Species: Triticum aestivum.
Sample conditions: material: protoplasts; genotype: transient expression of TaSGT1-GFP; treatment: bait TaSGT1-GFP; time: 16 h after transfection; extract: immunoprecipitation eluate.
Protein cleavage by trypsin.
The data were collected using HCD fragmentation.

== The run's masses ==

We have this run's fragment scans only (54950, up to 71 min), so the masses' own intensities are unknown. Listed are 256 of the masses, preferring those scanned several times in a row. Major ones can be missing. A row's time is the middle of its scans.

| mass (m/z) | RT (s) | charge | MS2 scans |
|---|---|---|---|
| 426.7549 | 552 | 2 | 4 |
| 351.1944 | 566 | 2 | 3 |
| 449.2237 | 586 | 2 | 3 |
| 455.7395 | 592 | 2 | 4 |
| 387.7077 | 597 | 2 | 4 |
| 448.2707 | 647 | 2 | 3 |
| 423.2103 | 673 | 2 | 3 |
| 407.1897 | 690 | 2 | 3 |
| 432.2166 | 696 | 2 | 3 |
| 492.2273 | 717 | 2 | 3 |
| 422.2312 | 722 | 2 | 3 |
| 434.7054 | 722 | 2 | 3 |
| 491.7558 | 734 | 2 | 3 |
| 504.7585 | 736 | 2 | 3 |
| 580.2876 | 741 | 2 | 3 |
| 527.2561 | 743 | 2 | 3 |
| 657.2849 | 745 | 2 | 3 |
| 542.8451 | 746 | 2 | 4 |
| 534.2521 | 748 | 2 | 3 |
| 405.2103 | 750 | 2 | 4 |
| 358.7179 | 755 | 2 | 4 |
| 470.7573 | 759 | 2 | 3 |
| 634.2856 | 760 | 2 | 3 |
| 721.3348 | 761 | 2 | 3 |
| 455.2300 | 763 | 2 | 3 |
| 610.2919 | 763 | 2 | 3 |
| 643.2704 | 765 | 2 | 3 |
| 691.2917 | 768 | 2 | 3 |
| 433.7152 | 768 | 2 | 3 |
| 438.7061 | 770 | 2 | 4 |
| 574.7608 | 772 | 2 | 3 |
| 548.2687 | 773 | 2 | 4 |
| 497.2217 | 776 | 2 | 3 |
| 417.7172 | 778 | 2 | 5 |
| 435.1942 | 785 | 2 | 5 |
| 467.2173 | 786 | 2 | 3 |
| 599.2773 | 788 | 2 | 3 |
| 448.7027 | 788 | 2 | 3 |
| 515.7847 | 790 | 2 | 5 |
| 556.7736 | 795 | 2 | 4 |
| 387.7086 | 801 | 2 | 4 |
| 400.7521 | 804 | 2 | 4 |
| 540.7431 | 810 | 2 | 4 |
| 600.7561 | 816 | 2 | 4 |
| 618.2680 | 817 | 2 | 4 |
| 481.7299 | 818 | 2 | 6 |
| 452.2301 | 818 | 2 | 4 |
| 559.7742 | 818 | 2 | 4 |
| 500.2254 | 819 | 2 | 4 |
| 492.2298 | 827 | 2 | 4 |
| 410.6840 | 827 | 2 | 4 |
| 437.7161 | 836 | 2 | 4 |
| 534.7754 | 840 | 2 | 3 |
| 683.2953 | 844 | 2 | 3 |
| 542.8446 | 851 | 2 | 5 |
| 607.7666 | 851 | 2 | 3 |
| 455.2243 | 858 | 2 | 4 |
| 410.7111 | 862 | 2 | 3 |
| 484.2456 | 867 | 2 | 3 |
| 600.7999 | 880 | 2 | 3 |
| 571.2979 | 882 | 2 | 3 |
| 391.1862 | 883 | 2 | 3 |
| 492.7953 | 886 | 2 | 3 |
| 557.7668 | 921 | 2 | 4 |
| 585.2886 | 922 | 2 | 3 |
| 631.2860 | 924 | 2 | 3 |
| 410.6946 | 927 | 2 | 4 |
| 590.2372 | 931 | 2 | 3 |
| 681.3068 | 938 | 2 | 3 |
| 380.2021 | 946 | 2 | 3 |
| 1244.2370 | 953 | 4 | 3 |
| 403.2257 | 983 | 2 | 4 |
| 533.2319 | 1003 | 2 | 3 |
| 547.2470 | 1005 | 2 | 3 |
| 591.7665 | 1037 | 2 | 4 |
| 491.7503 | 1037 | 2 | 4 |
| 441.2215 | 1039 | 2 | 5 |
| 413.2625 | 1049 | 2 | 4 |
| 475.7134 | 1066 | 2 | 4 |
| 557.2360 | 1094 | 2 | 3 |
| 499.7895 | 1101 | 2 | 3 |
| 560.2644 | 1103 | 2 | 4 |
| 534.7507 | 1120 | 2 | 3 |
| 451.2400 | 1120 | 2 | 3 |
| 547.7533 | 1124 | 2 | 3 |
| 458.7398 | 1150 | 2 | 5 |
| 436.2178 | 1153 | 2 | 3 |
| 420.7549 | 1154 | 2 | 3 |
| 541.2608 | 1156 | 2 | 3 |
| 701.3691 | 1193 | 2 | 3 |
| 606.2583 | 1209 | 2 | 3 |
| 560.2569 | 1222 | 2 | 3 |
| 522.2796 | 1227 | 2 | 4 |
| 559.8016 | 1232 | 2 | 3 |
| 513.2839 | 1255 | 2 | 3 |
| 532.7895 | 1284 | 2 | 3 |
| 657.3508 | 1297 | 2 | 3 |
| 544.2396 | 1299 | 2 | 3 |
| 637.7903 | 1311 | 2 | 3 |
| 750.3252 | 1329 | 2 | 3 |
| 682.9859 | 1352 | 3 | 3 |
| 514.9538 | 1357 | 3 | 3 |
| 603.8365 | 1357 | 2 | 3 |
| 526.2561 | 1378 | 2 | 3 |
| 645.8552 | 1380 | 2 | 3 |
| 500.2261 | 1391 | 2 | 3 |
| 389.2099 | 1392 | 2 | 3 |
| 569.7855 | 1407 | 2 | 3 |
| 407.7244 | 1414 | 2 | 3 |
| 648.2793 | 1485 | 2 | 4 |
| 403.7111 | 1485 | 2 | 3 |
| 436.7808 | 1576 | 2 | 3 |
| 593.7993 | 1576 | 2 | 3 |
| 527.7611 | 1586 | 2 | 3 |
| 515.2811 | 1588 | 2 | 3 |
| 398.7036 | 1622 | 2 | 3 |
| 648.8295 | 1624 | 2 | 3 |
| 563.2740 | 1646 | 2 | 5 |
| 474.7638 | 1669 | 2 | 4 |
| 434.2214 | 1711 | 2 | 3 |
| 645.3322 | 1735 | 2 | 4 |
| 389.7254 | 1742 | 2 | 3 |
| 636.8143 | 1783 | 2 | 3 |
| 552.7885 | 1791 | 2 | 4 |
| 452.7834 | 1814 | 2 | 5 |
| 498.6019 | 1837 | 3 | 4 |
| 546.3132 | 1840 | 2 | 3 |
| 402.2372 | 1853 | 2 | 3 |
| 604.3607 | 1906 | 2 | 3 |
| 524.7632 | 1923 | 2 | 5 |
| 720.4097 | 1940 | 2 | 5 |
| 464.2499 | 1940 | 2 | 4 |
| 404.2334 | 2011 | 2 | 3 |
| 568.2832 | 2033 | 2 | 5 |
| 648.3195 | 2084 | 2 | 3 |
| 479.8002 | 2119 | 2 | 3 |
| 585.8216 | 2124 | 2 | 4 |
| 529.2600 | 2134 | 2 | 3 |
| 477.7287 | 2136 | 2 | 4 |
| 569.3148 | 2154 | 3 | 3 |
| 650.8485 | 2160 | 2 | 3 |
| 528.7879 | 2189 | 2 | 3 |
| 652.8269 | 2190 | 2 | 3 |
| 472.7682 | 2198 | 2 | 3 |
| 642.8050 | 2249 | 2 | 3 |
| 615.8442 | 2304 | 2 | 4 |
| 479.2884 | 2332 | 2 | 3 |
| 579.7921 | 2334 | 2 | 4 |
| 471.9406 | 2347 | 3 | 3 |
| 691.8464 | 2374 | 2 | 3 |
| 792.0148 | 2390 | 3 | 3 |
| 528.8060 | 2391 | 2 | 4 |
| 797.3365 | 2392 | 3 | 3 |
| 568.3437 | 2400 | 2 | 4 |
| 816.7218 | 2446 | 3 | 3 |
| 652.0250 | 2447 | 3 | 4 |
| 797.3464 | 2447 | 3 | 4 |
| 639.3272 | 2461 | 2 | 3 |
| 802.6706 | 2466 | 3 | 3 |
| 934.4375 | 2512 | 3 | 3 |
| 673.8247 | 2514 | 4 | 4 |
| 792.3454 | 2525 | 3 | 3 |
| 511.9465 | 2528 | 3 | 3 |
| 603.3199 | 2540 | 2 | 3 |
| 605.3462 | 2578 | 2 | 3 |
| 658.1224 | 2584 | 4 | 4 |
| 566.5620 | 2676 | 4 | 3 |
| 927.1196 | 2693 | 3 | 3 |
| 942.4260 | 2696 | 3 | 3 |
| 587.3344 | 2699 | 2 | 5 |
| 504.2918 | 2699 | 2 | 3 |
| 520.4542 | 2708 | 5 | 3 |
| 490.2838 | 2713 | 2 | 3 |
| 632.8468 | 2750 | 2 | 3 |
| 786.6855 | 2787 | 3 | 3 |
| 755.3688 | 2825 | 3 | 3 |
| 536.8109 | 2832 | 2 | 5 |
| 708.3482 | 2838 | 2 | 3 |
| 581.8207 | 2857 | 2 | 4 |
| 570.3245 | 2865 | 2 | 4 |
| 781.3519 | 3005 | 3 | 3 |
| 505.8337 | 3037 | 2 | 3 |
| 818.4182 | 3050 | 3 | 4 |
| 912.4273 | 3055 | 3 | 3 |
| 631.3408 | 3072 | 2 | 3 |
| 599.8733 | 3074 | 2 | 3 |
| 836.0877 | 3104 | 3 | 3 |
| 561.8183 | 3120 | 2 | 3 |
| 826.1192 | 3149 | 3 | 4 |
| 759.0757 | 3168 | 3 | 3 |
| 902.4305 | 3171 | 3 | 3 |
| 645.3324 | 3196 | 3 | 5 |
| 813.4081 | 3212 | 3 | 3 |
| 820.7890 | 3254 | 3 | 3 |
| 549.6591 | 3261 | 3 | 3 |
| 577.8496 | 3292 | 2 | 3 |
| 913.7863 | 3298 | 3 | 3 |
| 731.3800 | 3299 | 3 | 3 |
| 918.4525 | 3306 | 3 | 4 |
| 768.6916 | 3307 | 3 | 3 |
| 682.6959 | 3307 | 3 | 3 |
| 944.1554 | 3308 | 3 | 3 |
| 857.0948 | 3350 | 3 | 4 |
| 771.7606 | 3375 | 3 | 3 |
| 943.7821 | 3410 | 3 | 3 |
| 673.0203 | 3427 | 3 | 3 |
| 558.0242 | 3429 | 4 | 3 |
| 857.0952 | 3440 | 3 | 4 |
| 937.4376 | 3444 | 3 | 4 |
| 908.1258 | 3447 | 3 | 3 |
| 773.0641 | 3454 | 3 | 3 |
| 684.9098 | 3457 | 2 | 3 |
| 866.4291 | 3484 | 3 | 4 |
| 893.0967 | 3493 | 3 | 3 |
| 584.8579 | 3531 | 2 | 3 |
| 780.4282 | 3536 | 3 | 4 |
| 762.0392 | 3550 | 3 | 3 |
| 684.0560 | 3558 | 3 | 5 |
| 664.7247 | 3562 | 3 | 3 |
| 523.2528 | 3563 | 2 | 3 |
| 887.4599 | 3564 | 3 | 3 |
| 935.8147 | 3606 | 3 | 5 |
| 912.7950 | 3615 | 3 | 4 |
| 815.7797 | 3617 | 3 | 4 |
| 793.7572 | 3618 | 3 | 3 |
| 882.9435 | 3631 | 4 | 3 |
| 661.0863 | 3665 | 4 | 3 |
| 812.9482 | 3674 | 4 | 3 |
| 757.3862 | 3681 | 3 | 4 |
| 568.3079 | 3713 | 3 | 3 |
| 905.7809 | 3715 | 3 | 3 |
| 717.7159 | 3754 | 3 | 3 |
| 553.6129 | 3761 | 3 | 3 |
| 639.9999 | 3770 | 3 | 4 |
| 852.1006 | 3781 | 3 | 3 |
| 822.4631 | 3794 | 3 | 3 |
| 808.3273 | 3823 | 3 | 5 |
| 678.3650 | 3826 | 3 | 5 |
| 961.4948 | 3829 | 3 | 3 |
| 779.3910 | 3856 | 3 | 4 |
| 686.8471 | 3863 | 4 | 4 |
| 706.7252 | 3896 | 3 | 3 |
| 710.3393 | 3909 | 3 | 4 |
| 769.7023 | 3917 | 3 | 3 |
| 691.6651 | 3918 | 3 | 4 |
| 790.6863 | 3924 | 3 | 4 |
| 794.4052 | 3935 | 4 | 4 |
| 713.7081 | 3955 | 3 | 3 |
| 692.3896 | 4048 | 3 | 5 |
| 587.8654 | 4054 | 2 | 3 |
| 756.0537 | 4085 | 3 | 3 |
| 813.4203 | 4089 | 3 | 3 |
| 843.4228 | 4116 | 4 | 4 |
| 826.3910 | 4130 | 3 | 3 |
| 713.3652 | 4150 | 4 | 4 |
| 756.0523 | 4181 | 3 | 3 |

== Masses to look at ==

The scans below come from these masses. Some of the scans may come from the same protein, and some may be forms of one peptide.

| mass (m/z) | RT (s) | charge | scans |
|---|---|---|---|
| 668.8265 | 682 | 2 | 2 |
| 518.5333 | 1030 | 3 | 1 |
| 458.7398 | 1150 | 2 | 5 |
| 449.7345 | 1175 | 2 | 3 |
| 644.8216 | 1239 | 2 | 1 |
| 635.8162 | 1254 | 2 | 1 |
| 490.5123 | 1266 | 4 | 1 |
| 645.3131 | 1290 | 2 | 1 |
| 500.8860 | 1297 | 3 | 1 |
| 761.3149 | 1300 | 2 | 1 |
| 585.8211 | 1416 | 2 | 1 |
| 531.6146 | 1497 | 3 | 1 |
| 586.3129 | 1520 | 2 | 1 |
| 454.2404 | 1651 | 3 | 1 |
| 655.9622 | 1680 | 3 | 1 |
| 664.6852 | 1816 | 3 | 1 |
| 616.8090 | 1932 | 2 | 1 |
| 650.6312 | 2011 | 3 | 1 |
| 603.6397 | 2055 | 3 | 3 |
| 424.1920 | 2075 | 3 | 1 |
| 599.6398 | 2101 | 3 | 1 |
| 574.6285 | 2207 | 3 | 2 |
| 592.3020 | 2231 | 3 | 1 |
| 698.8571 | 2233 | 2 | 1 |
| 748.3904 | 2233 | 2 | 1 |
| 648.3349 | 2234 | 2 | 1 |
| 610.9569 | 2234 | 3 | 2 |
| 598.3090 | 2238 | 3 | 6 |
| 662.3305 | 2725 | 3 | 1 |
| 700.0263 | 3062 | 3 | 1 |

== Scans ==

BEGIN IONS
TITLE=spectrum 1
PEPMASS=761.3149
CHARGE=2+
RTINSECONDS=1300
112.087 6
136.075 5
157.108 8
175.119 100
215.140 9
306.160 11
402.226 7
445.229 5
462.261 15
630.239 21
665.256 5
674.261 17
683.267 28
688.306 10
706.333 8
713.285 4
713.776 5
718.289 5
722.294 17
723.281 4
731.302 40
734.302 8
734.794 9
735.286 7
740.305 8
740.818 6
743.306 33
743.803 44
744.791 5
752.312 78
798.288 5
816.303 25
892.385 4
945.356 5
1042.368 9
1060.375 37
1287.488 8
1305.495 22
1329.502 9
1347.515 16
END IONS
Possible peptides:
  EIYSDADEDMRR with a sodium ion in place of a proton (+21.982 Da); the site is not settled | weak, 40%
Protein: Protein SGT1 homolog (SGT1, A0A0D3MT28), if the peptide is right
Matched peaks: 112.087 -> immonium R-NH3, 136.075 -> immonium Y, 157.108 -> y1-H2O, 175.119 -> y1, 215.140 -> a2, 462.261 -> y3, 630.239 -> b5, 665.256 -> b11-H2O++, 674.261 -> b11++, 683.267 -> b6-H2O, 706.333 -> y5, 752.312 -> parent-H2O++, 798.288 -> b7-H2O, 816.303 -> b7, 1042.368 -> b9-H2O, 1060.375 -> b9, 1329.502 -> b11-H2O, 1347.515 -> b11

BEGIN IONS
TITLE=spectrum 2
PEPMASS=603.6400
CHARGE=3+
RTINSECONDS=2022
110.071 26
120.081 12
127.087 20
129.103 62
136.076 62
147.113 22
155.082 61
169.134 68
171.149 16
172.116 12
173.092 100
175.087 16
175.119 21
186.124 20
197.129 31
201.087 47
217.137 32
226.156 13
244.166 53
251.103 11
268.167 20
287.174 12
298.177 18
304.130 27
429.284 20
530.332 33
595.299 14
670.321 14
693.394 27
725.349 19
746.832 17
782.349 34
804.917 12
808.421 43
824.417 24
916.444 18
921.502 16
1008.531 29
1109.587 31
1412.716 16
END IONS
Possible peptides:
  AEPVTW[Oxidation]TSLDYTGKPK | moderate, 70%
Protein: Protein SGT1 homolog (SGT1, A0A0D3MT28), if the peptide is right
Matched peaks: 129.103 -> y1-H2O, 136.076 -> immonium Y, 147.113 -> y1, 169.134 -> internal-PV-CO, 173.092 -> a2, 186.124 -> internal-GK, 197.129 -> internal-PV, 201.087 -> b2, 226.156 -> y2-H2O, 244.166 -> y2, 287.174 -> internal-TGK, 298.177 -> internal-PVT, 304.130 -> internal-TW[Oxidation], 429.284 -> y4, 530.332 -> y5, 693.394 -> y6, 804.917 -> y14++, 808.421 -> y7, 921.502 -> y8, 1008.531 -> y9, 1109.587 -> y10, 1412.716 -> y12

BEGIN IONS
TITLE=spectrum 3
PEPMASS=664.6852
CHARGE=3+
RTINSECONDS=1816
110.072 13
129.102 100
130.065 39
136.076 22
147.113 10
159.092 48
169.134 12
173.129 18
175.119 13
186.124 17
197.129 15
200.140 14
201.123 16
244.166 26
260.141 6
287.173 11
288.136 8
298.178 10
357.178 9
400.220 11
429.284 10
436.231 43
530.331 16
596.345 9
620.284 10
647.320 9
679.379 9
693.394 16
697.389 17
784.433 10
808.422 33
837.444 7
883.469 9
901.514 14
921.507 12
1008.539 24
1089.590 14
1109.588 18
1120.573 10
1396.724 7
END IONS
Possible peptides:
  AKAEPVTWTSLDYTGKPK | very strong, 99%
Protein: Protein SGT1 homolog (SGT1, A0A0D3MT28)
Matched peaks: 129.102 -> y1-H2O, 136.076 -> immonium Y, 147.113 -> y1, 159.092 -> immonium W, 169.134 -> internal-PV-CO, 173.129 -> internal-VT-CO, 186.124 -> internal-GK, 197.129 -> internal-PV, 200.140 -> b2, 201.123 -> internal-VT, 244.166 -> y2, 260.141 -> internal-TW-CO, 287.173 -> internal-TGK, 288.136 -> internal-TW, 298.178 -> internal-PVT, 400.220 -> b4, 429.284 -> y4, 530.331 -> y5, 596.345 -> b6, 679.379 -> b7-H2O, 693.394 -> y6, 697.389 -> b7, 808.422 -> y7, 883.469 -> b8, 921.507 -> y8, 1008.539 -> y9, 1109.588 -> y10, 1396.724 -> y12

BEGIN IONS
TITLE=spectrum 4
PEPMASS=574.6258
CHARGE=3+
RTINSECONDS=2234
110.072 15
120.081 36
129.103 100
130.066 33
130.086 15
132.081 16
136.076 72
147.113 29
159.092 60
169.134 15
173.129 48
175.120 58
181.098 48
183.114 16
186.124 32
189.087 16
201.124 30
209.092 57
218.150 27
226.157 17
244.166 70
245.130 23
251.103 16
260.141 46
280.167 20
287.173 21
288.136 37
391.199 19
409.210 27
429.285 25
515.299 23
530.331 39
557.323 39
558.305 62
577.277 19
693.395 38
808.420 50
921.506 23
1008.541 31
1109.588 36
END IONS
Against scan 3, the neutral mass is about 270.18 Da lighter. Recurring here: that scan's y2, y4, y5, y6, y7, y8, y9 and y10.
Possible peptides:
  EPVTWTSLDYTGKPK | very strong, 99%
Protein: Protein SGT1 homolog (SGT1, A0A0D3MT28)
Matched peaks: 129.103 -> y1-H2O, 130.086 -> y1-NH3, 136.076 -> immonium Y, 147.113 -> y1, 159.092 -> immonium W, 173.129 -> internal-VT-CO, 183.114 -> internal-VT-H2O, 186.124 -> internal-GK, 189.087 -> internal-TS, 201.124 -> internal-VT, 209.092 -> b2-H2O, 226.157 -> y2-H2O, 244.166 -> y2, 260.141 -> internal-TW-CO, 287.173 -> internal-TGK, 288.136 -> internal-TW, 409.210 -> b4-H2O, 429.285 -> y4, 530.331 -> y5, 693.395 -> y6, 808.420 -> y7, 921.506 -> y8, 1008.541 -> y9, 1109.588 -> y10

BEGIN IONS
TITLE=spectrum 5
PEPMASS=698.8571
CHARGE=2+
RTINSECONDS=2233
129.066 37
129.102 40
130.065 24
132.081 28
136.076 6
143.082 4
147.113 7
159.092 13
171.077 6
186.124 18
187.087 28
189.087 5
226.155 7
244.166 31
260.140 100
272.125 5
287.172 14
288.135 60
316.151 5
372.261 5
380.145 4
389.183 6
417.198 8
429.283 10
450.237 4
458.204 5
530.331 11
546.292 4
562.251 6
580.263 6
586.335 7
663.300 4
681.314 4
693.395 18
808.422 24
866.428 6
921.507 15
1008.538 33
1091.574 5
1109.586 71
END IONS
Compared with scan 4, the neutral mass is about 325.16 Da lighter. The peaks in common include that scan's y2, y4, y5, y6, y7, y8, y9 and y10.
Possible peptides:
  TWTSLDYTGKPK | very strong, 99%
Protein: Protein SGT1 homolog (SGT1, A0A0D3MT28)
Matched peaks: 129.102 -> y1-H2O, 136.076 -> immonium Y, 147.113 -> y1, 159.092 -> immonium W, 171.077 -> internal-TS-H2O, 186.124 -> internal-GK, 189.087 -> internal-TS, 226.155 -> y2-H2O, 244.166 -> y2, 260.140 -> a2, 287.172 -> internal-TGK, 288.135 -> b2, 316.151 -> internal-SLD, 372.261 -> y3, 380.145 -> internal-DYT, 389.183 -> b3, 417.198 -> internal-TSLD, 429.283 -> y4, 450.237 -> internal-YTGK, 458.204 -> b4-H2O, 530.331 -> y5, 546.292 -> y10-H2O++, 693.395 -> y6, 808.422 -> y7, 921.507 -> y8, 1008.538 -> y9, 1091.574 -> y10-H2O, 1109.586 -> y10

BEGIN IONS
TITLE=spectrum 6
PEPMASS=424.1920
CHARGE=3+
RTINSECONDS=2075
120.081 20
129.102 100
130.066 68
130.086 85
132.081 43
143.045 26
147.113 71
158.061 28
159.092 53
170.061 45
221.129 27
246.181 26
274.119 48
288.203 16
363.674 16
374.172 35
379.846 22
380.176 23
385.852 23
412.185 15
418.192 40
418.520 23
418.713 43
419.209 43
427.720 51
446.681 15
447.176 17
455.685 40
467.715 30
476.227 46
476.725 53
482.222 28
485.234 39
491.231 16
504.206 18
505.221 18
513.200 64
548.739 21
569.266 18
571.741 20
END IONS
Possible peptides:
  DWDKLEAEVK and a calcium ion in place of two protons (+37.947 Da), position not fixed by the fragments | strong, 90%
Protein: Protein SGT1 homolog (SGT1, A0A0D3MT28)
Matched peaks: 129.102 -> y1-H2O, 130.086 -> y1-NH3, 147.113 -> y1, 159.092 -> immonium W, 246.181 -> y2, 274.119 -> a2, 363.674 -> y6++, 385.852 -> y9+++, 418.192 -> parent-H2O+++, 418.520 -> parent-NH3+++, 418.713 -> y7-H2O++, 419.209 -> y7-NH3++, 427.720 -> y7++, 476.227 -> y8-H2O++, 476.725 -> y8-NH3++, 485.234 -> y8++, 513.200 -> b8++, 569.266 -> y9-H2O++

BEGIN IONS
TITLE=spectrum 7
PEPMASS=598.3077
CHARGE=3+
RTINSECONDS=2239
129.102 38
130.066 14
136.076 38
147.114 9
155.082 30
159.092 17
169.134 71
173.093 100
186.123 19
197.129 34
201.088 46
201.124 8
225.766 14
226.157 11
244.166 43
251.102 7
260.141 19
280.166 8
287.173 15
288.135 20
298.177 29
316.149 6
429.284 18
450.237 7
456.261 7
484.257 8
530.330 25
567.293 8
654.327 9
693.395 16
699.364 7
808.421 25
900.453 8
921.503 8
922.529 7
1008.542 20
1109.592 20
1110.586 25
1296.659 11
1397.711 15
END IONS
Against scan 4, the neutral mass is about 71.05 Da heavier. Shared peaks include that scan's y2, y4, y5, y6, y7, y8, y9 and y10.
Possible peptides:
  AEPVTWTSLDYTGKPK | very strong, 99%
Protein: Protein SGT1 homolog (SGT1, A0A0D3MT28)
Matched peaks: 129.102 -> y1-H2O, 136.076 -> immonium Y, 147.114 -> y1, 159.092 -> immonium W, 169.134 -> internal-PV-CO, 173.093 -> a2, 186.123 -> internal-GK, 197.129 -> internal-PV, 201.088 -> b2, 201.124 -> internal-VT, 226.157 -> y2-H2O, 244.166 -> y2, 260.141 -> internal-TW-CO, 280.166 -> internal-PVT-H2O, 287.173 -> internal-TGK, 288.135 -> internal-TW, 298.177 -> internal-PVT, 316.149 -> internal-SLD, 429.284 -> y4, 450.237 -> internal-YTGK, 484.257 -> internal-PVTW, 530.330 -> y5, 693.395 -> y6, 808.421 -> y7, 921.503 -> y8, 1008.542 -> y9, 1109.592 -> y10, 1110.586 -> y10 13C

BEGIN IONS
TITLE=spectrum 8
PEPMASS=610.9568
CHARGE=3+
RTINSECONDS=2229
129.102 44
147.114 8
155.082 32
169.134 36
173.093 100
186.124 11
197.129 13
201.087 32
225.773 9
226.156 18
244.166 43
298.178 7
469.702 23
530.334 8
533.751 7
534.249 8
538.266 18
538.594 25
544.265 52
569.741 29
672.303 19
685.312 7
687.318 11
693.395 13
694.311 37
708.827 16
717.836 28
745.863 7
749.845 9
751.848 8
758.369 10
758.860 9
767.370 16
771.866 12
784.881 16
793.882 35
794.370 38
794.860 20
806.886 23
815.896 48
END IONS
Possible peptides:
  AEPVTWTSLDYTGKPK with a calcium ion in place of two protons (+37.947 Da) (unlocalised) | weak, 40%
Protein: Protein SGT1 homolog (SGT1, A0A0D3MT28), if the peptide is right
Matched peaks: 129.102 -> y1-H2O, 147.114 -> y1, 173.093 -> a2, 201.087 -> b2, 226.156 -> y2-H2O, 244.166 -> y2, 298.178 -> internal-PVT, 530.334 -> y5, 544.265 -> y14+++, 693.395 -> y6, 708.827 -> y12-H2O++, 717.836 -> y12++, 758.369 -> y13-H2O++, 758.860 -> y13-NH3++, 767.370 -> y13++, 806.886 -> y14-H2O++, 815.896 -> y14++

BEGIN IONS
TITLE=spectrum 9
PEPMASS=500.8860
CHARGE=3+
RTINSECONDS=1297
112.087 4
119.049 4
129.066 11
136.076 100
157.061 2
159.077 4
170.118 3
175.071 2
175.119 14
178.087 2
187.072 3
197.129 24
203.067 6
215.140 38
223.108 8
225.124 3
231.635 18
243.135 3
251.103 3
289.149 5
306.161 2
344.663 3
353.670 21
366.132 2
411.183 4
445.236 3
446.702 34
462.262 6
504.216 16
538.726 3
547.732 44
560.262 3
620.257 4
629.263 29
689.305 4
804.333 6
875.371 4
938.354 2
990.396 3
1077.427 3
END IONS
Possible peptides:
  EIYSDADEDMRR at M+1 | very strong, 99%
Protein: Protein SGT1 homolog (SGT1, A0A0D3MT28)
Matched peaks: 112.087 -> immonium R-NH3, 136.076 -> immonium Y, 159.077 -> internal-DA-CO, 175.071 -> internal-SD-CO, 175.119 -> y1, 187.072 -> internal-DA, 203.067 -> internal-SD, 215.140 -> a2, 223.108 -> internal-YS-CO, 225.124 -> b2-H2O, 231.635 -> y3++, 243.135 -> b2, 251.103 -> internal-YS, 289.149 -> y4++, 344.663 -> y5-H2O++, 353.670 -> y5++, 366.132 -> internal-YSD, 411.183 -> y6++, 445.236 -> y3-NH3, 446.702 -> y7++, 462.262 -> y3, 504.216 -> y8++, 538.726 -> y9-H2O++, 547.732 -> y9++, 560.262 -> y4-NH3, 620.257 -> y10-H2O++, 629.263 -> y10++, 689.305 -> y5-NH3, 804.333 -> y6-NH3, 875.371 -> y7-NH3, 990.396 -> y8-NH3, 1077.427 -> y9-NH3

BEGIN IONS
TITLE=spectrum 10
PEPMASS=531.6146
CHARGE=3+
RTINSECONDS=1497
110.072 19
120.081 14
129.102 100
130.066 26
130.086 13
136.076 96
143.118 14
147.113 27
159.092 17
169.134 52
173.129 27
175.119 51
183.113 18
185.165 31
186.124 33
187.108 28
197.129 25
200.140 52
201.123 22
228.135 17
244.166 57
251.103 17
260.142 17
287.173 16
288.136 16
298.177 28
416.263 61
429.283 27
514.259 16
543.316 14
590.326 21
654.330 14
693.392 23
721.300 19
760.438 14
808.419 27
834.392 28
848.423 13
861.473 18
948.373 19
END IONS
Relative to scan 4, the neutral mass is about 129.03 Da lighter. Recurring here: that scan's y1, y2, y4, y6 and y7.
Possible peptides:
  PVTWTSLDYTGKPK | very strong, 99%
Protein: Protein SGT1 homolog (SGT1, A0A0D3MT28)
Matched peaks: 129.102 -> y1-H2O, 130.086 -> y1-NH3, 136.076 -> immonium Y, 147.113 -> y1, 159.092 -> immonium W, 169.134 -> a2, 197.129 -> b2, 244.166 -> y2, 287.173 -> internal-TGK, 298.177 -> b3, 429.283 -> y4, 654.330 -> b6-H2O, 693.392 -> y6, 808.419 -> y7

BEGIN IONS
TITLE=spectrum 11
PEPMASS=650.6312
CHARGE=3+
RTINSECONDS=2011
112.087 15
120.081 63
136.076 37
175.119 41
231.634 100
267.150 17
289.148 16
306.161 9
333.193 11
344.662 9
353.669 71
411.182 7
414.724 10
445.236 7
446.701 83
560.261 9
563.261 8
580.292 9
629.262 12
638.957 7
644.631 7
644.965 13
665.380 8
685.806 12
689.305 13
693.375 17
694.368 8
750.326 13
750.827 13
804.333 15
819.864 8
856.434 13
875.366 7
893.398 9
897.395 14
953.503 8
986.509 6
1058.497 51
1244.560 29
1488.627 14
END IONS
Possible peptides:
  FFREIYSDADEDMRR | very strong, 99%
Protein: Protein SGT1 homolog (SGT1, A0A0D3MT28)
Matched peaks: 112.087 -> immonium R-NH3, 120.081 -> immonium F, 136.076 -> immonium Y, 175.119 -> y1, 231.634 -> y3++, 267.150 -> a2, 289.148 -> y4++, 344.662 -> y5-H2O++, 353.669 -> y5++, 411.182 -> y6++, 445.236 -> y3-NH3, 446.701 -> y7++, 560.261 -> y4-NH3, 563.261 -> b4-NH3, 580.292 -> b4, 629.262 -> y10++, 644.631 -> parent-H2O+++, 644.965 -> parent-H2O+++ 13C, 665.380 -> a5, 685.806 -> y11++, 689.305 -> y5-NH3, 693.375 -> b5, 750.326 -> y12++, 750.827 -> y12++ 13C, 804.333 -> y6-NH3, 819.864 -> y13-NH3++, 856.434 -> b6, 875.366 -> y7-NH3, 893.398 -> y14-NH3++, 1058.497 -> b8, 1244.560 -> b10, 1488.627 -> b12

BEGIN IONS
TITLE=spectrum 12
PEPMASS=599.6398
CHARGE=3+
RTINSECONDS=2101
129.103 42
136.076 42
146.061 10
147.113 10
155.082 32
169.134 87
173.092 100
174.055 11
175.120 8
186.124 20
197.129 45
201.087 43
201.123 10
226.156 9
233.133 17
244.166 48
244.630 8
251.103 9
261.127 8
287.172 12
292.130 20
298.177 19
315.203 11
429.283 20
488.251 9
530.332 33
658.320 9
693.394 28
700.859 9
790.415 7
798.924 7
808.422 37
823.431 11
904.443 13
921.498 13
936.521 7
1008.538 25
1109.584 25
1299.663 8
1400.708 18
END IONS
Against scan 7, this peptide measures about 4.00 Da heavier. Recurring here: that scan's y2, y4, y5, y6, y7, y8, y9 and y10.
Possible peptides:
  AEPVTW[Trp->Kynurenin]TSLDYTGKPK | strong, 90%
Protein: Protein SGT1 homolog (SGT1, A0A0D3MT28)
Matched peaks: 129.103 -> y1-H2O, 136.076 -> immonium Y, 147.113 -> y1, 169.134 -> internal-PV-CO, 173.092 -> a2, 186.124 -> internal-GK, 197.129 -> internal-PV, 201.087 -> b2, 201.123 -> internal-VT, 226.156 -> y2-H2O, 244.166 -> y2, 287.172 -> internal-TGK, 292.130 -> internal-TW[Trp->Kynurenin], 298.177 -> internal-PVT, 429.283 -> y4, 488.251 -> internal-PVTW[Trp->Kynurenin], 530.332 -> y5, 693.394 -> y6, 700.859 -> y12++, 790.415 -> y7-H2O, 798.924 -> y14++, 808.422 -> y7, 921.498 -> y8, 1008.538 -> y9, 1109.584 -> y10, 1299.663 -> y11, 1400.708 -> y12

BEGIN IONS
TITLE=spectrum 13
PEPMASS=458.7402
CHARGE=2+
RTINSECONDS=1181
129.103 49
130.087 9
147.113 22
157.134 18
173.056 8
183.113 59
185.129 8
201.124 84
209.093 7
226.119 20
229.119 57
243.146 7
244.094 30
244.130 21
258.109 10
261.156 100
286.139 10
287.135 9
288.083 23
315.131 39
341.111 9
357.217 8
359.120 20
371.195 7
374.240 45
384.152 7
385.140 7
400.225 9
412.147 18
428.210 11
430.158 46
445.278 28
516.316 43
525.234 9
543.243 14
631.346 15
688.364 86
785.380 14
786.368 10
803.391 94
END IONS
Possible peptides:
  LDGDAALNK | very strong, 99%
Protein: Protein SGT1 homolog (SGT1, A0A0D3MT28)
Matched peaks: 129.103 -> y1-H2O, 130.087 -> y1-NH3, 147.113 -> y1, 157.134 -> internal-AL-CO, 173.056 -> internal-DG, 185.129 -> internal-AL, 201.124 -> a2, 229.119 -> b2, 243.146 -> y2-H2O, 244.094 -> internal-GDA, 244.130 -> y2-NH3, 258.109 -> internal-DAA, 261.156 -> y2, 286.139 -> b3, 288.083 -> internal-DGD, 315.131 -> internal-GDAA, 357.217 -> y3-NH3, 359.120 -> internal-DGDA, 371.195 -> internal-DAAL, 374.240 -> y3, 445.278 -> y4, 516.316 -> y5, 525.234 -> b6-H2O, 543.243 -> b6, 631.346 -> y6, 688.364 -> y7, 785.380 -> y8-H2O, 786.368 -> y8-NH3, 803.391 -> y8

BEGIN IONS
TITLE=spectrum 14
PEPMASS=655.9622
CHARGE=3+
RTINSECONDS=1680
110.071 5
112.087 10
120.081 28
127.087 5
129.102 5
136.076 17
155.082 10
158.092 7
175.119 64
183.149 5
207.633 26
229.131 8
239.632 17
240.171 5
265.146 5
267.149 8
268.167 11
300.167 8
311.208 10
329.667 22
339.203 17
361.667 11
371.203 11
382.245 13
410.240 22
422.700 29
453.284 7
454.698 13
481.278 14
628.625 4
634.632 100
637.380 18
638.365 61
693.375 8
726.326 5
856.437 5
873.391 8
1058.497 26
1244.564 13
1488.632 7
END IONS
Relative to scan 11, this peptide measures about 15.99 Da heavier. Shared peaks include that scan's b5, b6, b8, b10, b12 and y1. Moved by the same mass, divided by the ion's charge: scan 11's y3++ to 239.632, y5++ to 361.667, y7++ to 454.698.
Possible peptides:
  FFREIYSDADEDM[Oxidation]RR | strong, 90%
Protein: Protein SGT1 homolog (SGT1, A0A0D3MT28)
Matched peaks: 112.087 -> immonium R-NH3, 120.081 -> immonium F, 136.076 -> immonium Y, 158.092 -> y1-NH3, 175.119 -> y1, 207.633 -> y3-CH4SO++, 239.632 -> y3++, 267.149 -> a2, 329.667 -> y5-CH4SO++, 361.667 -> y5++, 422.700 -> y7-CH4SO++, 454.698 -> y7++, 634.632 -> parent-CH4SO+++, 693.375 -> b5, 856.437 -> b6, 1058.497 -> b8, 1244.564 -> b10, 1488.632 -> b12

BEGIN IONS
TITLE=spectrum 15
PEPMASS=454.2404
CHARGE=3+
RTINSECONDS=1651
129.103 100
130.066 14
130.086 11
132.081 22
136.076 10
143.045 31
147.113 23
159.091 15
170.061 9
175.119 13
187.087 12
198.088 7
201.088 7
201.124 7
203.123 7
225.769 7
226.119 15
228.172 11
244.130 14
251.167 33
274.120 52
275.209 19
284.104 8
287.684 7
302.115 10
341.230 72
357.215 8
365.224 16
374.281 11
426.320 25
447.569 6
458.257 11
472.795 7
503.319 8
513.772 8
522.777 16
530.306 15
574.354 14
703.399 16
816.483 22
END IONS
Against scan 6, this peptide measures about 90.15 Da heavier. The peaks in common include scan 6's y1. Moved by the same mass, divided by the ion's charge: that scan's y7++ to 472.795 (y8++ here), y8++ to 530.306 (y9++ here).
Possible peptides:
  DWDKLEAEVKK | very strong, 99%
Protein: Protein SGT1 homolog (SGT1, A0A0D3MT28)
Matched peaks: 129.103 -> y1-H2O, 130.086 -> y1-NH3, 147.113 -> y1, 159.091 -> immonium W, 274.120 -> a2, 275.209 -> y2, 284.104 -> b2-H2O, 287.684 -> y5++, 302.115 -> b2, 357.215 -> internal-DKL, 374.281 -> y3, 472.795 -> y8++, 503.319 -> y4, 530.306 -> y9++, 574.354 -> y5, 703.399 -> y6, 816.483 -> y7

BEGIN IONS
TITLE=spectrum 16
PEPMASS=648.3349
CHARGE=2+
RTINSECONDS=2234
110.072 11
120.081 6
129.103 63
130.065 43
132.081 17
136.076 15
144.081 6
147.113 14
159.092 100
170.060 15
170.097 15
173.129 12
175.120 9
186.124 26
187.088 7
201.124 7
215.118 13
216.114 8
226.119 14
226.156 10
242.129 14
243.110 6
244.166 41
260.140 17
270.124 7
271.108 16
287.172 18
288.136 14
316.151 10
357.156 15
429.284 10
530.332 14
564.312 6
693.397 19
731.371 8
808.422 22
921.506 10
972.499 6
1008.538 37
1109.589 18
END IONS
Compared with scan 5, this peptide measures about 101.04 Da lighter. The peaks in common include that scan's y2, y4, y5, y6, y7, y8, y9 and y10. Moved by the same mass: scan 5's b3 to 288.136 (b2 here).
Possible peptides:
  WTSLDYTGKPK | very strong, 99%
Protein: Protein SGT1 homolog (SGT1, A0A0D3MT28)
Matched peaks: 129.103 -> y1-H2O, 136.076 -> immonium Y, 147.113 -> y1, 159.092 -> immonium W, 173.129 -> internal-SL-CO, 186.124 -> internal-GK, 201.124 -> internal-SL, 226.156 -> y2-H2O, 244.166 -> y2, 260.140 -> a2, 270.124 -> b2-H2O, 287.172 -> internal-TGK, 288.136 -> b2, 316.151 -> internal-SLD, 357.156 -> b3-H2O, 429.284 -> y4, 530.332 -> y5, 693.397 -> y6, 808.422 -> y7, 921.506 -> y8, 1008.538 -> y9, 1109.589 -> y10

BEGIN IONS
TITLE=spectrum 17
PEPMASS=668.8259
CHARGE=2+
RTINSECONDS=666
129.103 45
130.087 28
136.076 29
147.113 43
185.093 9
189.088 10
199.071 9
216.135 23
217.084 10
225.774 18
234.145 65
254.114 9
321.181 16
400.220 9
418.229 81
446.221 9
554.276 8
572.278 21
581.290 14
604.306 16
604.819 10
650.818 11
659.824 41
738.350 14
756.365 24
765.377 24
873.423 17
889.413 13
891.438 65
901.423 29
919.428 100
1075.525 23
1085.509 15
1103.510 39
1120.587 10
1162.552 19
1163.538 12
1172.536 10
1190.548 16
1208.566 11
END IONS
Possible peptides:
  ESAQRPSYPSSK | very strong, 99%
Protein: Protein SGT1 homolog (SGT1, A0A0D3MT28)
Matched peaks: 129.103 -> y1-H2O, 130.087 -> y1-NH3, 136.076 -> immonium Y, 147.113 -> y1, 185.093 -> internal-PS, 189.088 -> a2, 199.071 -> b2-H2O, 216.135 -> y2-H2O, 217.084 -> b2, 234.145 -> y2, 321.181 -> y3, 400.220 -> y4-H2O, 418.229 -> y4, 554.276 -> b5-H2O, 572.278 -> b5, 581.290 -> y5, 604.306 -> y11++, 659.824 -> parent-H2O++, 738.350 -> b7-H2O, 756.365 -> b7, 765.377 -> y7, 891.438 -> a8, 901.423 -> b8-H2O, 919.428 -> b8, 1075.525 -> a10, 1085.509 -> b10-H2O, 1103.510 -> b10, 1120.587 -> y10, 1162.552 -> a11, 1172.536 -> b11-H2O, 1190.548 -> b11

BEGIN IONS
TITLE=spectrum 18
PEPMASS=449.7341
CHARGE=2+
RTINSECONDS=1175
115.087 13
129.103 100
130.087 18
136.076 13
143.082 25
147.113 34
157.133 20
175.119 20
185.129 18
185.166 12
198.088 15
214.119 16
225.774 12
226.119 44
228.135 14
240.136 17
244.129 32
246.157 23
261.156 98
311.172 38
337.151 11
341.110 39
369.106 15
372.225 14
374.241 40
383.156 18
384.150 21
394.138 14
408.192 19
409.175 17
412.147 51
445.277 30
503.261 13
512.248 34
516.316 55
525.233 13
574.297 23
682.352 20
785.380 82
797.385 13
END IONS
Possible peptides:
  LDGD[Dehydrated]AALNK | weak, 45%
  LD[Dehydrated]GDAALNK | weak, 40%
The doubt is over which residue is modified.
Protein: Protein SGT1 homolog (SGT1, A0A0D3MT28)
Matched peaks, taking the likeliest candidate: 129.103 -> y1-H2O, 130.087 -> y1-NH3, 147.113 -> y1, 244.129 -> y2-NH3, 261.156 -> y2, 341.110 -> internal-DGD[Dehydrated]A, 374.241 -> y3, 383.156 -> b4, 445.277 -> y4, 516.316 -> y5, 525.233 -> b6, 785.380 -> y8

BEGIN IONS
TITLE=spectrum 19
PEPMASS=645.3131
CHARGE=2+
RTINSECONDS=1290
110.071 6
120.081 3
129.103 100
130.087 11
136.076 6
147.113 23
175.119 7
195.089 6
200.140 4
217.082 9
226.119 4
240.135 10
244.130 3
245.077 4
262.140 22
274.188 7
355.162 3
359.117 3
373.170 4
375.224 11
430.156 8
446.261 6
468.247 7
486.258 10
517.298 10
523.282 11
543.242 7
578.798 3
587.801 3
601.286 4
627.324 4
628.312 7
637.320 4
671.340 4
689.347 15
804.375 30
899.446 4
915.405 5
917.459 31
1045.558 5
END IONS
Possible peptides:
  DEKLDGDAALN[Deamidated]K | very strong, 99%
Protein: Protein SGT1 homolog (SGT1, A0A0D3MT28)
Matched peaks: 129.103 -> y1-H2O, 130.087 -> y1-NH3, 147.113 -> y1, 217.082 -> a2, 244.130 -> y2-H2O, 245.077 -> b2, 262.140 -> y2, 355.162 -> b3-H2O, 373.170 -> b3, 375.224 -> y3, 446.261 -> y4, 468.247 -> b4-H2O, 486.258 -> b4, 517.298 -> y5, 523.282 -> y10++, 578.798 -> y11-H2O++, 587.801 -> y11++, 601.286 -> b5, 671.340 -> y7-H2O, 689.347 -> y7, 804.375 -> y8, 899.446 -> y9-H2O, 915.405 -> b9, 917.459 -> y9, 1045.558 -> y10

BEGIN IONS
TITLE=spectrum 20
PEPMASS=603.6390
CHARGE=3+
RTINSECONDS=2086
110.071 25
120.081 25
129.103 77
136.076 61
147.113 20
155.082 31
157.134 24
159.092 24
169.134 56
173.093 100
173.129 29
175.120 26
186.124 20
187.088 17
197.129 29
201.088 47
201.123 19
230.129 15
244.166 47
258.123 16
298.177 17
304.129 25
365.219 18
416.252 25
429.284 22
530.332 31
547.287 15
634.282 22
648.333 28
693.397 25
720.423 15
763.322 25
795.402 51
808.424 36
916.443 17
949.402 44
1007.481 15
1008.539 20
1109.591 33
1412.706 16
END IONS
Possible peptides:
  AEPVTW[Oxidation]TSLDYTGKPK | weak, 50%
  AEP[Oxidation]VTWTSLDYTGKPK | very weak, 15%
The doubt is over which residue is modified.
Protein: Protein SGT1 homolog (SGT1, A0A0D3MT28), if the peptide is right
Matched peaks, taking the likeliest candidate: 129.103 -> y1-H2O, 136.076 -> immonium Y, 147.113 -> y1, 159.092 -> immonium W, 169.134 -> internal-PV-CO, 173.093 -> a2, 173.129 -> internal-VT-CO, 186.124 -> internal-GK, 197.129 -> internal-PV, 201.088 -> b2, 201.123 -> internal-VT, 244.166 -> y2, 298.177 -> internal-PVT, 304.129 -> internal-TW[Oxidation], 429.284 -> y4, 530.332 -> y5, 693.397 -> y6, 808.424 -> y7, 1008.539 -> y9, 1109.591 -> y10, 1412.706 -> y12

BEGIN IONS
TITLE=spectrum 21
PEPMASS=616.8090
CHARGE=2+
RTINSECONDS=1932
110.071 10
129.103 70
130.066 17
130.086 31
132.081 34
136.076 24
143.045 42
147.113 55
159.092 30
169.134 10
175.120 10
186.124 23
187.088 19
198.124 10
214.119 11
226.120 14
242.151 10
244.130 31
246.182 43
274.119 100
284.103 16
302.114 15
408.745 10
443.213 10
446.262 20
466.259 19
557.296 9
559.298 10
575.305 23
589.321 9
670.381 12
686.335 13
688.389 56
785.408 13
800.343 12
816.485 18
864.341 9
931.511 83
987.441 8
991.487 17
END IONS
Compared with scan 6, the neutral mass is about 37.95 Da lighter. The peaks in common include scan 6's y1 and y2. Moved by the same mass, divided by the ion's charge: scan 6's y7++ to 408.745, y8++ to 466.259.
Possible peptides:
  DWDKLEAEVK | very strong, 99%
Protein: Protein SGT1 homolog (SGT1, A0A0D3MT28)
Matched peaks: 129.103 -> y1-H2O, 130.086 -> y1-NH3, 147.113 -> y1, 159.092 -> immonium W, 244.130 -> internal-DK, 246.182 -> y2, 274.119 -> a2, 284.103 -> b2-H2O, 302.114 -> b2, 408.745 -> y7++, 443.213 -> internal-LEAE, 446.262 -> y4, 466.259 -> y8++, 557.296 -> y5-H2O, 559.298 -> y9++, 575.305 -> y5, 670.381 -> y6-H2O, 688.389 -> y6, 816.485 -> y7, 931.511 -> y8, 987.441 -> b8

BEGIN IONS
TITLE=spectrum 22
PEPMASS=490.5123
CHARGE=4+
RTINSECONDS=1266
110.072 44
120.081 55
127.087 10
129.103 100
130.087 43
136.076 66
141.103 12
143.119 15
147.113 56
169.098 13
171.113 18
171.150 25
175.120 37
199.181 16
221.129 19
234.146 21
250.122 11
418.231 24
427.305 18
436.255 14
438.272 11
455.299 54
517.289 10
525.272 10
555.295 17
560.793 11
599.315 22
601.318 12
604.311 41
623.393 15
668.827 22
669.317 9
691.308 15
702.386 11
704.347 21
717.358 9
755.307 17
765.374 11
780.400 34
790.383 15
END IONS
Relative to scan 17, this peptide measures about 622.38 Da heavier. Recurring here: that scan's y1, y2, y4, y7 and y11++.
Possible peptides:
  KINVPAESAQRPSYPSSK | very strong, 99%
Protein: Protein SGT1 homolog (SGT1, A0A0D3MT28)
Matched peaks: 129.103 -> y1-H2O, 130.087 -> y1-NH3, 136.076 -> immonium Y, 141.103 -> internal-PA-CO, 147.113 -> y1, 169.098 -> internal-PA, 234.146 -> y2, 418.231 -> y4, 427.305 -> a4, 438.272 -> b4-NH3, 455.299 -> b4, 525.272 -> y9++, 560.793 -> y10++, 604.311 -> y11++, 623.393 -> b6, 668.827 -> y12++, 704.347 -> y13++, 765.374 -> y7

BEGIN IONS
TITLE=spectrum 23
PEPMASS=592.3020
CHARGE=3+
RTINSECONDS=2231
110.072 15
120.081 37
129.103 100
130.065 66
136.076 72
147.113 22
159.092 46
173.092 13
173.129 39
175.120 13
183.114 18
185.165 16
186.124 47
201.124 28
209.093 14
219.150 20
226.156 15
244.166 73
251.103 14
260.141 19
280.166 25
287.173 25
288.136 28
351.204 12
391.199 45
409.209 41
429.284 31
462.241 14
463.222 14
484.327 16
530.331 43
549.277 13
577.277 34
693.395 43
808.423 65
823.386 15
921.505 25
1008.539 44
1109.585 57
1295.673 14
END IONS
Compared with scan 7, this peptide measures about 18.02 Da lighter. Recurring here: that scan's y2, y4, y5, y6, y7, y8, y9 and y10.
Possible peptides:
  AEPVT[Dehydrated]WTSLDYTGKPK | weak, 60%
  AE[Dehydrated]PVTWTSLDYTGKPK | very weak, 30%
The doubt is over which residue is modified.
Protein: Protein SGT1 homolog (SGT1, A0A0D3MT28)
Matched peaks, taking the likeliest candidate: 129.103 -> y1-H2O, 136.076 -> immonium Y, 147.113 -> y1, 159.092 -> immonium W, 173.092 -> a2, 173.129 -> internal-SL-CO, 183.114 -> internal-VT[Dehydrated], 186.124 -> internal-GK, 201.124 -> internal-SL, 226.156 -> y2-H2O, 244.166 -> y2, 260.141 -> internal-WT-CO, 280.166 -> internal-PVT[Dehydrated], 287.173 -> internal-TGK, 288.136 -> internal-WT, 409.209 -> internal-EPVT[Dehydrated], 429.284 -> y4, 462.241 -> b5-H2O, 530.331 -> y5, 693.395 -> y6, 808.423 -> y7, 921.505 -> y8, 1008.539 -> y9, 1109.585 -> y10, 1295.673 -> y11

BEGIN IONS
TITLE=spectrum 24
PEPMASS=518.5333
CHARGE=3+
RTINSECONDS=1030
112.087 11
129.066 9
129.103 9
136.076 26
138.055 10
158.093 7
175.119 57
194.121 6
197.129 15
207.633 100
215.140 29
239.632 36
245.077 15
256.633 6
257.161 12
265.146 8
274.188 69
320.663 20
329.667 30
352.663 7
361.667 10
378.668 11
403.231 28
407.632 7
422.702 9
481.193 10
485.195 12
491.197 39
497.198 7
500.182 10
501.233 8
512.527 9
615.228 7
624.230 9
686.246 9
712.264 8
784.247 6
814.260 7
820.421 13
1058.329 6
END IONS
Possible peptides: unassigned

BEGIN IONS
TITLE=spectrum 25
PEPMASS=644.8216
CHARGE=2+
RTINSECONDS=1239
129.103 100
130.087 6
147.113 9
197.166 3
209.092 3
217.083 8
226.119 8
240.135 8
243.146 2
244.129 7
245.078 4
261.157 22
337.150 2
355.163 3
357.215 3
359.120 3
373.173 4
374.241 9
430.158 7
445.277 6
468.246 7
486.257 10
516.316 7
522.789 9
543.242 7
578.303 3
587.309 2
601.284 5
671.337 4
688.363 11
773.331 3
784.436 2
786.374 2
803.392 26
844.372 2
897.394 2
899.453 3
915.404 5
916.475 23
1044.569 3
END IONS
Against scan 19, the neutral mass is about 0.98 Da lighter. The peaks in common include that scan's b2, b3, b4, b5, b9 and y1. Shifted by that mass: that scan's y2 to 261.157, y3 to 374.241, y4 to 445.277, y5 to 516.316, y7 to 688.363.
Possible peptides:
  DEKLDGDAALNK | very strong, 99%
Protein: Protein SGT1 homolog (SGT1, A0A0D3MT28)
Matched peaks: 129.103 -> y1-H2O, 130.087 -> y1-NH3, 147.113 -> y1, 217.083 -> a2, 243.146 -> y2-H2O, 244.129 -> y2-NH3, 245.078 -> b2, 261.157 -> y2, 355.163 -> b3-H2O, 357.215 -> y3-NH3, 359.120 -> internal-DGDA, 373.173 -> b3, 374.241 -> y3, 445.277 -> y4, 468.246 -> b4-H2O, 486.257 -> b4, 516.316 -> y5, 522.789 -> y10++, 578.303 -> y11-H2O++, 587.309 -> y11++, 601.284 -> b5, 671.337 -> y7-NH3, 688.363 -> y7, 773.331 -> b7, 803.392 -> y8, 844.372 -> b8, 897.394 -> b9-H2O, 899.453 -> y9-NH3, 915.404 -> b9, 916.475 -> y9, 1044.569 -> y10

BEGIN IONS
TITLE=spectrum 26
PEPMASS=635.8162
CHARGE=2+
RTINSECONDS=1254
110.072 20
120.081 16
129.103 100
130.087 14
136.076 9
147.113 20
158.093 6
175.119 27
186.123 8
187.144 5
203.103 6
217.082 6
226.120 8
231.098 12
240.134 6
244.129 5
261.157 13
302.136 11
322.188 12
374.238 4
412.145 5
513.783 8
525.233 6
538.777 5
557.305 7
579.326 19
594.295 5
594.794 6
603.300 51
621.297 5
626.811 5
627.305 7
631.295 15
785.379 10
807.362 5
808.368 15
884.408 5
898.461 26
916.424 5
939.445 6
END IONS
Possible peptides:
  DEKLD[Dehydrated]GDAALNK | weak, 45%
  DEKLDGD[Dehydrated]AALNK | weak, 40%
The doubt is over which residue is modified.
Protein: Protein SGT1 homolog (SGT1, A0A0D3MT28)
Matched peaks, taking the likeliest candidate: 129.103 -> y1-H2O, 130.087 -> y1-NH3, 147.113 -> y1, 217.082 -> a2, 244.129 -> y2-NH3, 261.157 -> y2, 374.238 -> y3, 513.783 -> y10++, 626.811 -> parent-H2O++, 627.305 -> parent-NH3++, 785.379 -> y8, 898.461 -> y9

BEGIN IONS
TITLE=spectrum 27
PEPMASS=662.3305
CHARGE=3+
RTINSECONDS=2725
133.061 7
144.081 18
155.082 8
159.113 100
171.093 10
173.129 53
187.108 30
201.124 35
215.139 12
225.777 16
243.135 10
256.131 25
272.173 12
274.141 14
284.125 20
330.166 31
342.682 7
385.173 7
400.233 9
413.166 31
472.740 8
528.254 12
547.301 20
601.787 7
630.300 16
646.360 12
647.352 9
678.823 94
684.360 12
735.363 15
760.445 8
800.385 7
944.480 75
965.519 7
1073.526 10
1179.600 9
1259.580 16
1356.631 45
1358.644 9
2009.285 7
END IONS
Possible peptides:
  SVSIELPGEEPYHFQPR | very strong, 99%
Protein: Protein SGT1 homolog (SGT1, A0A0D3MT28)
Matched peaks: 155.082 -> internal-PG, 159.113 -> a2, 173.129 -> internal-SI-CO, 187.108 -> b2, 201.124 -> internal-SI, 215.139 -> internal-IE-CO, 243.135 -> internal-IE, 256.131 -> b3-H2O, 272.173 -> y2, 274.141 -> b3, 284.125 -> internal-PGE, 330.166 -> internal-SIE, 342.682 -> y5++, 400.233 -> y3, 413.166 -> internal-PGEE, 472.740 -> y7++, 528.254 -> y8-H2O++, 547.301 -> y4, 601.787 -> y9++, 630.300 -> y10++, 678.823 -> y11++, 684.360 -> y5, 735.363 -> y12++, 944.480 -> y7, 1073.526 -> y8, 1259.580 -> y10, 1356.631 -> y11

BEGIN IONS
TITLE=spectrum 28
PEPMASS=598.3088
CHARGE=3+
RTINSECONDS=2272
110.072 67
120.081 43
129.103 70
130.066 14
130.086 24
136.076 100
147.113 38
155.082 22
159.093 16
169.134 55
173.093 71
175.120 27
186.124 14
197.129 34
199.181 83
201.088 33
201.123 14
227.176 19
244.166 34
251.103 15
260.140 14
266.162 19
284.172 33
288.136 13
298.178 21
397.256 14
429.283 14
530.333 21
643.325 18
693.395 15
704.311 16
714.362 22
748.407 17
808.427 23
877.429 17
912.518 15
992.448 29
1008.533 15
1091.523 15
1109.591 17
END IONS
Same precursor as scan 7. Shared peaks include that scan's y1, y2, y4, y5, y6, y7, y9 and y10.
Possible peptides:
  AEPVTWTSLDYTGKPK | very strong, 99%
Protein: Protein SGT1 homolog (SGT1, A0A0D3MT28)
Matched peaks: 129.103 -> y1-H2O, 130.086 -> y1-NH3, 136.076 -> immonium Y, 147.113 -> y1, 159.093 -> immonium W, 173.093 -> a2, 201.088 -> b2, 244.166 -> y2, 298.178 -> internal-PVT, 429.283 -> y4, 530.333 -> y5, 693.395 -> y6, 748.407 -> y13++, 808.427 -> y7, 1008.533 -> y9, 1109.591 -> y10

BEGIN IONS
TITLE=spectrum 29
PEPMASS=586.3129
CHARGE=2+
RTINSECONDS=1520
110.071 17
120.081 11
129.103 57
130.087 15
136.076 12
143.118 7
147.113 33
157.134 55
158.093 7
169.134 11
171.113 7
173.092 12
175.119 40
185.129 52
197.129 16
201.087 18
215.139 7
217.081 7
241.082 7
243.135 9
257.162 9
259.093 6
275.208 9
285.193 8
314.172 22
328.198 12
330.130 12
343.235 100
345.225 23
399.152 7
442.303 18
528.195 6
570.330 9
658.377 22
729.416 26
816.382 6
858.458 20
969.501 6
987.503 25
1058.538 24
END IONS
Possible peptides:
  IAEEASQ[Deamidated]VPVK | strong, 95%
Protein: Protein SGT1 homolog (SGT1, A0A0D3MT28)
Matched peaks: 129.103 -> y1-H2O, 130.087 -> y1-NH3, 147.113 -> y1, 157.134 -> a2, 169.134 -> internal-VP-CO, 173.092 -> internal-AE-CO, 185.129 -> b2, 197.129 -> internal-VP, 201.087 -> internal-AE, 217.081 -> internal-SQ[Deamidated], 241.082 -> internal-EE-H2O, 259.093 -> internal-EE, 314.172 -> b3, 330.130 -> internal-AEE, 343.235 -> y3, 442.303 -> y4, 658.377 -> y6, 729.416 -> y7, 858.458 -> y8, 987.503 -> y9, 1058.538 -> y10

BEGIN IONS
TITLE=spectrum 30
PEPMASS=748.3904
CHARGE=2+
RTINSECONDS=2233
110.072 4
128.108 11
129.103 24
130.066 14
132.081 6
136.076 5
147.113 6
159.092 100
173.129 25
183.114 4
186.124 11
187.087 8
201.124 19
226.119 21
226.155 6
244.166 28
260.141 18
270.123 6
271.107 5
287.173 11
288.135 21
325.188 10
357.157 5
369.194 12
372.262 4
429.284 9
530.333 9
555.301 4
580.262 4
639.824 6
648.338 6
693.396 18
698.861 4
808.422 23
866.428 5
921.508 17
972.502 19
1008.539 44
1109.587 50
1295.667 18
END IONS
Compared with scan 10, the neutral mass is about 97.06 Da lighter. Recurring here: that scan's y1, y2, y4, y6 and y7. Shifted by that mass: that scan's b3 to 201.124 (b2 here).
Possible peptides:
  VTWTSLDYTGKPK | very strong, 99%
Protein: Protein SGT1 homolog (SGT1, A0A0D3MT28)
Matched peaks: 129.103 -> y1-H2O, 136.076 -> immonium Y, 147.113 -> y1, 159.092 -> immonium W, 173.129 -> a2, 183.114 -> b2-H2O, 186.124 -> internal-GK, 201.124 -> b2, 226.155 -> y2-H2O, 244.166 -> y2, 260.141 -> internal-TW-CO, 270.123 -> internal-TW-H2O, 287.173 -> internal-TGK, 288.135 -> internal-TW, 369.194 -> b3-H2O, 372.262 -> y3, 429.284 -> y4, 530.333 -> y5, 555.301 -> y10++, 639.824 -> y11-NH3++, 648.338 -> y11++, 693.396 -> y6, 698.861 -> y12++, 808.422 -> y7, 921.508 -> y8, 1008.539 -> y9, 1109.587 -> y10, 1295.667 -> y11

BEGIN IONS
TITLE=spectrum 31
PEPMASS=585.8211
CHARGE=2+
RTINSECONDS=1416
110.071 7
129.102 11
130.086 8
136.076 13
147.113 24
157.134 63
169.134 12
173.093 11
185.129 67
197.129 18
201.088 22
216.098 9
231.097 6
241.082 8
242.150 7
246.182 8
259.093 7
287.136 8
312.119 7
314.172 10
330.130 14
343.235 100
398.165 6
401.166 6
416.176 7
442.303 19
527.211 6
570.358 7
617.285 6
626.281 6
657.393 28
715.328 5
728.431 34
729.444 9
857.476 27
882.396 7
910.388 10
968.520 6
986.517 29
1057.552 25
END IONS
Against scan 29, this peptide measures about 0.98 Da lighter. The peaks in common include that scan's b2, b3, y1, y3 and y4. Moved by the same mass: that scan's y6 to 657.393, y7 to 728.431, y8 to 857.476, y9 to 986.517, y10 to 1057.552.
Possible peptides:
  IAEEASQVPVK | very strong, 99%
Protein: Protein SGT1 homolog (SGT1, A0A0D3MT28)
Matched peaks: 129.102 -> y1-H2O, 130.086 -> y1-NH3, 147.113 -> y1, 157.134 -> a2, 169.134 -> internal-VP-CO, 173.093 -> internal-AE-CO, 185.129 -> b2, 197.129 -> internal-VP, 201.088 -> internal-AE, 216.098 -> internal-SQ, 231.097 -> internal-EE-CO, 241.082 -> internal-EE-H2O, 246.182 -> y2, 259.093 -> internal-EE, 287.136 -> internal-ASQ, 312.119 -> internal-AEE-H2O, 314.172 -> b3, 330.130 -> internal-AEE, 343.235 -> y3, 401.166 -> internal-AEEA, 416.176 -> internal-EASQ, 442.303 -> y4, 570.358 -> y5, 657.393 -> y6, 728.431 -> y7, 857.476 -> y8, 986.517 -> y9, 1057.552 -> y10

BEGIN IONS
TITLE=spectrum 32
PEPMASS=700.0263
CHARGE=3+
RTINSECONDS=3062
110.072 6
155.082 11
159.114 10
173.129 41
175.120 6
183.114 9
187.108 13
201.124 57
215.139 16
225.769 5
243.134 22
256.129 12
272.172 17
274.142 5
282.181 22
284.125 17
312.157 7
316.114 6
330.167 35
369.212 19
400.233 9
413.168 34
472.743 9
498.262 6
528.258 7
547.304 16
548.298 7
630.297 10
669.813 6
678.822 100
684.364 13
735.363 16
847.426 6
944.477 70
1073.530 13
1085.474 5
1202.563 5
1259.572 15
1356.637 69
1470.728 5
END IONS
Compared with scan 27, the neutral mass is about 113.09 Da heavier. Recurring here: scan 27's y7, y7++, y8, y10, y10++, y11, y11++ and y12++.
Possible peptides:
  LSVSIELPGEEPYHFQPR | very strong, 99%
Protein: Protein SGT1 homolog (SGT1, A0A0D3MT28)
Matched peaks: 110.072 -> immonium H, 155.082 -> internal-PG, 159.114 -> internal-SV-CO, 173.129 -> a2, 175.120 -> y1, 183.114 -> b2-H2O, 187.108 -> internal-SV, 201.124 -> b2, 215.139 -> internal-IE-CO, 243.134 -> internal-IE, 256.129 -> internal-SVS-H2O, 272.172 -> y2, 274.142 -> internal-SVS, 282.181 -> b3-H2O, 284.125 -> internal-PGE, 312.157 -> internal-SIE-H2O, 316.114 -> internal-GEE, 330.167 -> internal-SIE, 369.212 -> b4-H2O, 400.233 -> y3, 413.168 -> internal-PGEE, 472.743 -> y7++, 528.258 -> y8-H2O++, 547.304 -> y4, 630.297 -> y10++, 669.813 -> y11-H2O++, 678.822 -> y11++, 684.364 -> y5, 735.363 -> y12++, 847.426 -> y6, 944.477 -> y7, 1073.530 -> y8, 1202.563 -> y9, 1259.572 -> y10, 1356.637 -> y11

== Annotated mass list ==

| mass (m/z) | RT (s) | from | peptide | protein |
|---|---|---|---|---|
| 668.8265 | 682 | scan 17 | ESAQRPSYPSSK | SGT1 |
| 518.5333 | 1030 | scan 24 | unknown | - |
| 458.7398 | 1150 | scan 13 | LDGDAALNK | SGT1 |
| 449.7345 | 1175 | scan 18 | LDGD[Dehydrated]AALNK (site uncertain) | SGT1 |
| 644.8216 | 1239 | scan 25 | DEKLDGDAALNK | SGT1 |
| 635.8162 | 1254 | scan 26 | DEKLD[Dehydrated]GDAALNK (site uncertain) | SGT1 |
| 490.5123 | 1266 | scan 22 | KINVPAESAQRPSYPSSK | SGT1 |
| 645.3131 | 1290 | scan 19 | DEKLDGDAALN[Deamidated]K | SGT1 |
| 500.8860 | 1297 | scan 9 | EIYSDADEDMRR at M+1 | SGT1 |
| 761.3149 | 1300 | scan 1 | EIYSDADEDMRR with a sodium ion in place of a proton (+21.982 Da); the site is not settled (only a guess) | SGT1, if the peptide is right |
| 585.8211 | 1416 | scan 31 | IAEEASQVPVK | SGT1 |
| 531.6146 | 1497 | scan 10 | PVTWTSLDYTGKPK | SGT1 |
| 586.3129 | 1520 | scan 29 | IAEEASQ[Deamidated]VPVK | SGT1 |
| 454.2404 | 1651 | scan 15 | DWDKLEAEVKK | SGT1 |
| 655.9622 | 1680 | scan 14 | FFREIYSDADEDM[Oxidation]RR | SGT1 |
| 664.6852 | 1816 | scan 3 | AKAEPVTWTSLDYTGKPK | SGT1 |
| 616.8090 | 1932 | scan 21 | DWDKLEAEVK | SGT1 |
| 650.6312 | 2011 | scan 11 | FFREIYSDADEDMRR | SGT1 |
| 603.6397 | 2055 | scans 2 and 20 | AEPVTW[Oxidation]TSLDYTGKPK (uncertain) | SGT1, if the peptide is right |
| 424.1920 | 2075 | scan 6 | DWDKLEAEVK with a calcium ion in place of two protons (+37.947 Da); the site is not settled | SGT1 |
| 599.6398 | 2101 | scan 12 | AEPVTW[Trp->Kynurenin]TSLDYTGKPK | SGT1 |
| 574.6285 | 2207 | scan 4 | EPVTWTSLDYTGKPK | SGT1 |
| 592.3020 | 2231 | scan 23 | AEPVT[Dehydrated]WTSLDYTGKPK (site uncertain) | SGT1 |
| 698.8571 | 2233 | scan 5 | TWTSLDYTGKPK | SGT1 |
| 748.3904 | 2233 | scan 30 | VTWTSLDYTGKPK | SGT1 |
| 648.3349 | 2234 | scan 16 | WTSLDYTGKPK | SGT1 |
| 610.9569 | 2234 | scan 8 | AEPVTWTSLDYTGKPK, carrying a calcium ion in place of two protons (+37.947 Da) at an undetermined site (only a guess) | SGT1, if the peptide is right |
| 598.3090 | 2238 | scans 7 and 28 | AEPVTWTSLDYTGKPK | SGT1 |
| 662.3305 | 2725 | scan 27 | SVSIELPGEEPYHFQPR | SGT1 |
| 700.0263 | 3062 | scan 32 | LSVSIELPGEEPYHFQPR | SGT1 |

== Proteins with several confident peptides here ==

- Scans 3, 4, 5, 6, 7, 9, 10, 11, 12, 13, 14, 15, 16, 17, 18, 19, 21, 22, 23, 25, 26, 27, 28, 29, 30, 31 and 32: 18 peptides of Protein SGT1 homolog (SGT1, A0A0D3MT28). These scans cover residues 122-132, 214-231, 255-272, 276-293, 297-307 and 311-337 of its 378 residues. Scans 1, 2, 8 and 20 may belong here too.